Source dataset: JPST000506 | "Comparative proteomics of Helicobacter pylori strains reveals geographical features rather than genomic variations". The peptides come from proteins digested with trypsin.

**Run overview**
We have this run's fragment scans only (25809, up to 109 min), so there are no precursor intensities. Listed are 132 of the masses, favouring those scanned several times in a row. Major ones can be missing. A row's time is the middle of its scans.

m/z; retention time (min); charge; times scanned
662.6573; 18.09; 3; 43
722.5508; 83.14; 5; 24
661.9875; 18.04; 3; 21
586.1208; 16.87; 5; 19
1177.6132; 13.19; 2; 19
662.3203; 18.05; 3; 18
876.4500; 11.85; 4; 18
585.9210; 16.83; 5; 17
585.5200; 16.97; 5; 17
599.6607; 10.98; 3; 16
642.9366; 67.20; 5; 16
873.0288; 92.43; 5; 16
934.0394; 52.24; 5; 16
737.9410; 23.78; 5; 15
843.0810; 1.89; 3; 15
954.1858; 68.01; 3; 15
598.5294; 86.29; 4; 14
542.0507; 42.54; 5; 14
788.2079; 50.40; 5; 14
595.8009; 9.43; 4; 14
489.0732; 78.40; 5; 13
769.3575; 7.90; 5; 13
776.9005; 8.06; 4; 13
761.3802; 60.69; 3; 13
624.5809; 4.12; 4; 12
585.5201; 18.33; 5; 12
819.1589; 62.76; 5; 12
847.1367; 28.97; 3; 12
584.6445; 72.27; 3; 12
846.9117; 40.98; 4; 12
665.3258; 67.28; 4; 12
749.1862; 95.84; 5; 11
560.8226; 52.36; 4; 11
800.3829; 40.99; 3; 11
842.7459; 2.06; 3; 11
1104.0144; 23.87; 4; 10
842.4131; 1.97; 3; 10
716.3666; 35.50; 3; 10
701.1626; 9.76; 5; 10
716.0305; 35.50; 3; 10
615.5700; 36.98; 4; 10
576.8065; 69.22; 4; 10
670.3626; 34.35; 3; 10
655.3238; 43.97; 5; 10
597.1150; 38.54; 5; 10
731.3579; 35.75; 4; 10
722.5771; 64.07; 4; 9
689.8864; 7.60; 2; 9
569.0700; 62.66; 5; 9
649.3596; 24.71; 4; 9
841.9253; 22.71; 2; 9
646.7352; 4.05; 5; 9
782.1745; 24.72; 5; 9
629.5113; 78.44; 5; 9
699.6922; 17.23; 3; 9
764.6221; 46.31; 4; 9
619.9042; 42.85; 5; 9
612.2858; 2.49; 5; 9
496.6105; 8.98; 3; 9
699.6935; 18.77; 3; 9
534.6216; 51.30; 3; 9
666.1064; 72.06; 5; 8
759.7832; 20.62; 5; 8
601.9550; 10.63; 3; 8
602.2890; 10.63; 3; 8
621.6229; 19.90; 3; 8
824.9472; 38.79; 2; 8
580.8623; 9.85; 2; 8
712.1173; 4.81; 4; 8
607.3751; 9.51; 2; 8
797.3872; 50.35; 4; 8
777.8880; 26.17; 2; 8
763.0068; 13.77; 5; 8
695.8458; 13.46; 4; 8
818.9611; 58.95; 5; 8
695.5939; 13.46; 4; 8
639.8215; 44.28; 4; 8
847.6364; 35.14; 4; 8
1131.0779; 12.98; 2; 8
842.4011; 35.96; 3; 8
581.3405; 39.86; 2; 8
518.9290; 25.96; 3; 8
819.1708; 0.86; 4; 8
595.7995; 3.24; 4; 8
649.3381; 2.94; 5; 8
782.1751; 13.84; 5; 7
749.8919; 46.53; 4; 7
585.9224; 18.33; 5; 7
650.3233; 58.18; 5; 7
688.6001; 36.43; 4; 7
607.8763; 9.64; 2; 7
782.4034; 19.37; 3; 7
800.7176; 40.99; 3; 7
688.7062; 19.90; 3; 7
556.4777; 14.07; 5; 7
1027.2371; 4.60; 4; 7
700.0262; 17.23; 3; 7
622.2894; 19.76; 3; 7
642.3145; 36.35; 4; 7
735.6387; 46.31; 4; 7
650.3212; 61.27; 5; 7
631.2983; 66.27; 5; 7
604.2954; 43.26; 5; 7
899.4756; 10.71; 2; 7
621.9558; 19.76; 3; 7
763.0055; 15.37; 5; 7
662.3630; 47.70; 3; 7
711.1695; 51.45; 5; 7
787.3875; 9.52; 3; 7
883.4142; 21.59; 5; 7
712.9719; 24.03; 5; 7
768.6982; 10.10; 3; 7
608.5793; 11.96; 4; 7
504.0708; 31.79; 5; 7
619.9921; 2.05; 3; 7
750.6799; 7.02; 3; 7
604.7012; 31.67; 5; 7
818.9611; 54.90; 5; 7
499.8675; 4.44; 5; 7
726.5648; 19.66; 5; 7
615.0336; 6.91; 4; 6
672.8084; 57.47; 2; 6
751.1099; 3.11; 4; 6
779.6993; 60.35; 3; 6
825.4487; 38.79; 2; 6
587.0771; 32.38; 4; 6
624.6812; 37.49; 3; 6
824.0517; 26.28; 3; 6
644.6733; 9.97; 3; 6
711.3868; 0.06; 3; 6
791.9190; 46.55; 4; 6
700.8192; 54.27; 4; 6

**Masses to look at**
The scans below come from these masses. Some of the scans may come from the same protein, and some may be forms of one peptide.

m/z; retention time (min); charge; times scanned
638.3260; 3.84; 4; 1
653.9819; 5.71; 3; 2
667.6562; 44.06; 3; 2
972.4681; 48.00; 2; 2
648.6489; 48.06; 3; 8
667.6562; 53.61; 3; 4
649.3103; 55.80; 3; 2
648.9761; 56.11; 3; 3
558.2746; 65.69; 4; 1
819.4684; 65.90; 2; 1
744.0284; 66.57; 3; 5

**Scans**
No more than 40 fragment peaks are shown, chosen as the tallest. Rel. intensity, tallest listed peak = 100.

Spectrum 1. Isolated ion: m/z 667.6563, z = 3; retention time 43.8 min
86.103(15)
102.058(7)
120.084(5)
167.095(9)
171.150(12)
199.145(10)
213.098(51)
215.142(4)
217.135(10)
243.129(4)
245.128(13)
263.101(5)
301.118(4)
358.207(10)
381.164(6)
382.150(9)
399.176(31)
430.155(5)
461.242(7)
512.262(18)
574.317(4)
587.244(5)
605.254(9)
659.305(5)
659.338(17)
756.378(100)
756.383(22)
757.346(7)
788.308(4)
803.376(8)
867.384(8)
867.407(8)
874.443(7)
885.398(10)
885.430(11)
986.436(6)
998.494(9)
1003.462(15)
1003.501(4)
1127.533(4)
Peak assignments:
imm(F): 120.084
a_2+: 171.150
b_2+: 199.145
y_1+: 213.098
internal-PF-CO: 217.135
internal-PF: 245.128
internal-FD: 263.101
y_2-H2O+: 381.164
y_2+: 399.176
internal-NDAE: 430.155
b_4+: 461.242
y_3+: 512.262
b_5+: 574.317
y_4+: 659.338
y_5+: 756.383
y_6-H2O+: 867.407
b_8+: 874.443
y_6+: 885.430
b_9-NH3+: 986.436
y_7+: 998.494
b_9+: 1003.462
y_8+: 1127.533
Likeliest peptide: VVFDLNDAEIEPFLWH(cam) (confidence 0.90)

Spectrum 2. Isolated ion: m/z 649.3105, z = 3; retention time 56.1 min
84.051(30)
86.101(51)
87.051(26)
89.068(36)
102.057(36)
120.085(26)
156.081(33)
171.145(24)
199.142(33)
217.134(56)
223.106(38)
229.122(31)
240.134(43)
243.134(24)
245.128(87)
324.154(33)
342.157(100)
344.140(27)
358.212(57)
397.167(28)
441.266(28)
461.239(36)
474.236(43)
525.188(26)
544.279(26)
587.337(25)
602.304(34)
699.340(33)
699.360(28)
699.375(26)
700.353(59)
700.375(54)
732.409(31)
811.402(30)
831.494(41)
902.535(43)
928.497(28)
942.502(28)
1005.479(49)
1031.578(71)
Peak assignments:
b_2+: 199.142
y_2+: 342.157
b_4+: 461.239
y_4+: 602.304
y_5+: 699.360
Likeliest peptide: VVFDLNDSEVEPFLWH (confidence 0.90)

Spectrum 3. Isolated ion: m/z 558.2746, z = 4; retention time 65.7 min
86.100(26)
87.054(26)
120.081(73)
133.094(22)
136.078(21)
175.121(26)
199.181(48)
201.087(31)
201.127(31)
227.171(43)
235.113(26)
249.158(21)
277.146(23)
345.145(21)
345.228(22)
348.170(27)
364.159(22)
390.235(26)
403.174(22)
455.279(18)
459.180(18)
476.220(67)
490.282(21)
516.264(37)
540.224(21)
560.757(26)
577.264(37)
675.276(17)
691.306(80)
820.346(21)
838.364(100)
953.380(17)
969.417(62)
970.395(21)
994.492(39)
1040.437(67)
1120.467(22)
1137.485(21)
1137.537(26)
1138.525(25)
Peak assignments:
imm(N): 87.054
imm(F): 120.081
imm(Y): 136.078
y_1+: 175.121
a_2+: 199.181
internal-AE: 201.087
b_2+: 227.171
b_3+: 390.235
y_3+: 476.220
y_4+: 577.264
y_5+: 691.306
y_6+: 838.364
y_7+: 969.417
y_8+: 1040.437
y_9-NH3+: 1120.467
y_9+: 1137.485
Likeliest peptide: IIYLGSFAEVPAMFNTWDR (confidence 0.90)

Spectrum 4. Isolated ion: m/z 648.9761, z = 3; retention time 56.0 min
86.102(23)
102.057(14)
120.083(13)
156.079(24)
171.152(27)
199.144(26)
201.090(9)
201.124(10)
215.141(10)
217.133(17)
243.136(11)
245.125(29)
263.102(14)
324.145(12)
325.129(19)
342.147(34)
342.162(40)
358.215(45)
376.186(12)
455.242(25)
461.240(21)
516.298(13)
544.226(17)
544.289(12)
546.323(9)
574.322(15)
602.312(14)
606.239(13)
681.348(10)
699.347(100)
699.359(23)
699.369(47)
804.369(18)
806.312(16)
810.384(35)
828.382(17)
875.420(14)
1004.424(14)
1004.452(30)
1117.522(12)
Relative to scan 1, the neutral mass is about 56.04 Da lighter. Shared peaks include that scan's b_2+, b_4+ and b_5+.
Peak assignments:
imm(F): 120.083
y_1+: 156.079
a_2+: 171.152
b_2+: 199.144
y_2-H2O+: 324.145
y_2+: 342.162
internal-PFL: 358.215
internal-FDL: 376.186
y_3+: 455.242
b_4+: 461.240
internal-PFLW: 544.289
b_5+: 574.322
y_4+: 602.312
y_5+: 699.359
b_7+: 804.369
y_6-H2O+: 810.384
b_8+: 875.420
b_9+: 1004.452
b_10+: 1117.522
Likeliest peptide: VVFDLN(deam)DAEIEPFLWH (confidence 0.95)

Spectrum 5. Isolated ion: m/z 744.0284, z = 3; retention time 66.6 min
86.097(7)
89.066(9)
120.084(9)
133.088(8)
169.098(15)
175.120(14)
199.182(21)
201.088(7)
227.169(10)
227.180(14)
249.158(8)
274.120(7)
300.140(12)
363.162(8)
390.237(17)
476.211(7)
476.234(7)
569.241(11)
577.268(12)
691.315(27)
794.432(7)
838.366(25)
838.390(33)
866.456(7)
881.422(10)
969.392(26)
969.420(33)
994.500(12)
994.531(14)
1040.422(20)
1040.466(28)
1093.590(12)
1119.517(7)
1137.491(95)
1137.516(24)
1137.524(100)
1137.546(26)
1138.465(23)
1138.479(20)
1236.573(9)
Same neutral mass as scan 3, at another charge. Shared peaks include that scan's b_3+, y_1+, y_4+, y_5+ and y_7+.
Peak assignments:
imm(L/I): 86.097
y_1+: 175.120
a_2+: 199.182
b_3+: 390.237
y_7-H2O++: 476.211
y_3+: 476.234
y_4+: 577.268
y_5+: 691.315
b_7+: 794.432
y_6+: 838.390
y_7+: 969.420
b_9+: 994.531
y_8+: 1040.466
b_10+: 1093.590
y_9-H2O+: 1119.517
y_9+: 1137.516
y_10+: 1236.573
Likeliest peptide: IIYLGSFAEVPAMFNTWDR (confidence 0.99)

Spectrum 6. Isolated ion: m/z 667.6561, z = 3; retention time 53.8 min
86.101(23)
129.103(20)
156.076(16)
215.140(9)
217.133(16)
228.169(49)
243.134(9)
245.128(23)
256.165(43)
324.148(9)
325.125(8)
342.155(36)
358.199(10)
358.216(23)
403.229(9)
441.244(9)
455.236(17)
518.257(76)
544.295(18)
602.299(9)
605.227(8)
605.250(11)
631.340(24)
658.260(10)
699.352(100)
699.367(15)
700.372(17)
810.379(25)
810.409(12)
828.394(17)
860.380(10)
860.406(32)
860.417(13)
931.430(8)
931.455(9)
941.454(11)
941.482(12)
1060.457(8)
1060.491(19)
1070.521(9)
Relative to scan 4, this peptide measures about 56.04 Da heavier. Shared peaks include that scan's y_1+, y_2+, y_3+, y_4+ and y_5+. Shifted by that mass: that scan's b_7+ to 860.417, b_8+ to 931.455, b_9+ to 1060.491.
Peak assignments:
a_1+: 129.103
y_1+: 156.076
internal-EI-CO: 215.140
internal-PF-CO: 217.133
a_2+: 228.169
internal-EI: 243.134
internal-PF: 245.128
b_2+: 256.165
y_2+: 342.155
b_3+: 403.229
y_3+: 455.236
b_4+: 518.257
y_4+: 602.299
b_5+: 631.340
y_5+: 699.367
y_6-H2O+: 810.379
y_6+: 828.394
b_7+: 860.417
b_8+: 931.455
y_7+: 941.482
b_9+: 1060.491
y_8+: 1070.521
Likeliest peptide: (cam)-VVFDLNDAEIEPFLWH (confidence 0.75)

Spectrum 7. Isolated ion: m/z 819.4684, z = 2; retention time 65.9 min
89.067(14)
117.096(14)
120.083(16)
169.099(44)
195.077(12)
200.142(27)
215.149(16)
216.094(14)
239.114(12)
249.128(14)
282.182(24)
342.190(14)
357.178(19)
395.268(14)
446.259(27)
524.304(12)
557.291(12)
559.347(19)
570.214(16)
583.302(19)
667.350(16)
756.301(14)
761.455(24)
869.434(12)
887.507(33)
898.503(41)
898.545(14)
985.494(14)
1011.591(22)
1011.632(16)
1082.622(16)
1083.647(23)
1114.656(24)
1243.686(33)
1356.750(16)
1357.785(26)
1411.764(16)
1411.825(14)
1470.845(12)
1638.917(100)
Peak assignments:
b_2+: 169.099
b_3+: 282.182
internal-LEN: 357.178
b_4+: 395.268
y_4+: 446.259
b_5+: 524.304
y_5+: 559.347
y_8+: 887.507
y_10+: 1114.656
y_11+: 1243.686
y_12+: 1356.750
Likeliest peptide: PAILENLSQLLGLEK (confidence 0.99)

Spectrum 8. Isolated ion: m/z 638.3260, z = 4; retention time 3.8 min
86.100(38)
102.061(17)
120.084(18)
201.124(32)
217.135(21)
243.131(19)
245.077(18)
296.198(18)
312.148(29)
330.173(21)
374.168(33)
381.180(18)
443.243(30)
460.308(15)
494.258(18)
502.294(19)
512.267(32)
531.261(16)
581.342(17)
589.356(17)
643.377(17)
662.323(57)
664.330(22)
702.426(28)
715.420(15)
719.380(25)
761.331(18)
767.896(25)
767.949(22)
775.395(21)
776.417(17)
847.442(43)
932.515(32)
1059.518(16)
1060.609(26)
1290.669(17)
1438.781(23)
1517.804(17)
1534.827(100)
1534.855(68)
Peak assignments:
imm(F): 120.084
b_2+: 201.124
b_3-H2O+: 296.198
internal-PFE: 374.168
b_4+: 443.243
y_4+: 460.308
b_5-H2O+: 512.267
y_10++: 581.342
y_5+: 589.356
b_6+: 643.377
y_6+: 702.426
y_12++: 719.380
y_8+: 932.515
y_9+: 1060.609
y_13-NH3+: 1517.804
y_13+: 1534.827
Likeliest peptide: LSLESLEEDPFETKETLETLVK (confidence 0.90)

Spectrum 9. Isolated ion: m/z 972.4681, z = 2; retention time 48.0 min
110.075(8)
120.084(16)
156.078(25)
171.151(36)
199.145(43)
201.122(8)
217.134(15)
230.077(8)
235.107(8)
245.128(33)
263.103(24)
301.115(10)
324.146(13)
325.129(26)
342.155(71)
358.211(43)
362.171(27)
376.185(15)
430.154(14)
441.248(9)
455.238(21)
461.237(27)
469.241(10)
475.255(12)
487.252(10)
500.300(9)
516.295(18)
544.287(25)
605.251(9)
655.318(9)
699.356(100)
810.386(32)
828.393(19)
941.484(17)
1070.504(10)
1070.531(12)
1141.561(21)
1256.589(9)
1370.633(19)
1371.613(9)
Against scan 1, this peptide measures about 57.03 Da lighter. The peaks in common include that scan's b_2+ and b_4+. Shifted by that mass: that scan's y_1+ to 156.078, y_2+ to 342.155, y_3+ to 455.238, y_5+ to 699.356, y_6+ to 828.393.
Peak assignments:
y_1+: 156.078
a_2+: 171.151
b_2+: 199.145
internal-PF-CO: 217.134
internal-ND: 230.077
internal-FD-CO: 235.107
internal-PF: 245.128
internal-FD: 263.103
internal-NDA: 301.115
y_2-H2O+: 324.146
y_2+: 342.155
internal-PFL: 358.211
internal-VFD: 362.171
internal-FDL: 376.185
internal-NDAE: 430.154
y_3+: 455.238
b_4+: 461.237
internal-VFDL: 475.255
internal-IEPF: 487.252
internal-PFLW: 544.287
y_5+: 699.356
y_6-H2O+: 810.386
y_6+: 828.393
y_7+: 941.484
y_8+: 1070.531
y_9+: 1141.561
y_10+: 1256.589
y_11+: 1370.633
Likeliest peptide: VVFDLNDAEIEPFLWH (confidence 0.99)

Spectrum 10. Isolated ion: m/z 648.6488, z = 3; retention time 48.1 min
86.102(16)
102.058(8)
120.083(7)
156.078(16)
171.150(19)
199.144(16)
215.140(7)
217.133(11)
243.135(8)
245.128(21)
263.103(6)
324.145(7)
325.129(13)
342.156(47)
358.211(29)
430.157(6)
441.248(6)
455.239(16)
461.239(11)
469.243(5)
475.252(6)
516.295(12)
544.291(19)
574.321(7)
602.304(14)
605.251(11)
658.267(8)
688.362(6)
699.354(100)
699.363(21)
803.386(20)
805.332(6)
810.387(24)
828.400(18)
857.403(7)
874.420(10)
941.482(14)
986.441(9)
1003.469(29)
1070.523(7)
Same neutral mass as scan 9, at another charge and at about the same time. Recurring here: that scan's b_4+, y_1+, y_2+, y_3+, y_5+, y_6+, y_7+ and y_8+.
Peak assignments:
imm(F): 120.083
y_1+: 156.078
a_2+: 171.150
b_2+: 199.144
internal-EI-CO: 215.140
internal-PF-CO: 217.133
internal-EI: 243.135
internal-PF: 245.128
internal-FD: 263.103
y_2-H2O+: 324.145
y_2+: 342.156
internal-PFL: 358.211
internal-NDAE: 430.157
y_3+: 455.239
b_4+: 461.239
internal-VFDL: 475.252
internal-PFLW: 544.291
b_5+: 574.321
y_4+: 602.304
b_6+: 688.362
y_5+: 699.363
b_7+: 803.386
y_6-H2O+: 810.387
y_6+: 828.400
b_8-NH3+: 857.403
b_8+: 874.420
y_7+: 941.482
b_9-NH3+: 986.441
b_9+: 1003.469
y_8+: 1070.523
Likeliest peptide: VVFDLNDAEIEPFLWH (confidence 0.99)

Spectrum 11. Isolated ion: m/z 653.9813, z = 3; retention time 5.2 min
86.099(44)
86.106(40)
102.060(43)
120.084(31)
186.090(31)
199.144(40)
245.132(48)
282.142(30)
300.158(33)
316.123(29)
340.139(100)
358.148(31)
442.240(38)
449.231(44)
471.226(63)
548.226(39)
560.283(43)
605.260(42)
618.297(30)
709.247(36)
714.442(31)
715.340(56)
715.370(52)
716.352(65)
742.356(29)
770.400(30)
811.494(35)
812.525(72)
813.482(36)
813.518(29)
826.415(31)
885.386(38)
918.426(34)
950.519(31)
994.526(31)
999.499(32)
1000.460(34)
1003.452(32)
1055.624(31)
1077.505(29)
Peak assignments:
imm(L/I): 86.099
b_2+: 199.144
Likeliest peptide: VVFDLNDTEVEPFLWH (confidence 0.60)

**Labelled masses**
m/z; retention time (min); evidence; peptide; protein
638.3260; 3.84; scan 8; LSLESLEEDPFETKETLETLVK; ispDF
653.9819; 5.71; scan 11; VVFDLNDTEVEPFLWH (uncertain); a variant or close relative of ABC transporter substrate-binding protein (A0AAE7TS00), if the peptide is right
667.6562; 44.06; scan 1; VVFDLNDAEIEPFLWH(cam); a variant or close relative of ABC transporter substrate-binding protein (A0AAE7TS00)
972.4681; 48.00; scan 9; VVFDLNDAEIEPFLWH; a variant or close relative of ABC transporter substrate-binding protein (A0AAE7TS00)
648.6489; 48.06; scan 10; VVFDLNDAEIEPFLWH; a variant or close relative of ABC transporter substrate-binding protein (A0AAE7TS00)
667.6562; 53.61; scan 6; (cam)-VVFDLNDAEIEPFLWH (uncertain); a variant or close relative of ABC transporter substrate-binding protein (A0AAE7TS00), if the peptide is right
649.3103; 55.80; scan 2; VVFDLNDSEVEPFLWH; a variant or close relative of ABC transporter substrate-binding protein (A0AAE7TS00)
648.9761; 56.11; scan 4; VVFDLN(deam)DAEIEPFLWH; a variant or close relative of ABC transporter substrate-binding protein (A0AAE7TS00)
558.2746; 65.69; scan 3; IIYLGSFAEVPAMFNTWDR; ABC transporter substrate-binding protein (A0AAE7TS00)
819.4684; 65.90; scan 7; PAILENLSQLLGLEK; ispDF
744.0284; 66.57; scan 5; IIYLGSFAEVPAMFNTWDR; ABC transporter substrate-binding protein (A0AAE7TS00)

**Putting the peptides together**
- Scans 1, 2, 3, 4, 5, 9 and 10: 3 peptides of ABC transporter substrate-binding protein (HG562_07875, A0AAE7TS00) or of its close relatives. Scans 6 and 11 may belong here too.
- Scans 7 and 8: 2 peptides of Bifunctional enzyme IspD/IspF (ispDF, A0A7K1NYU4). These scans cover residues 13-34 and 356-370 of its 406 residues.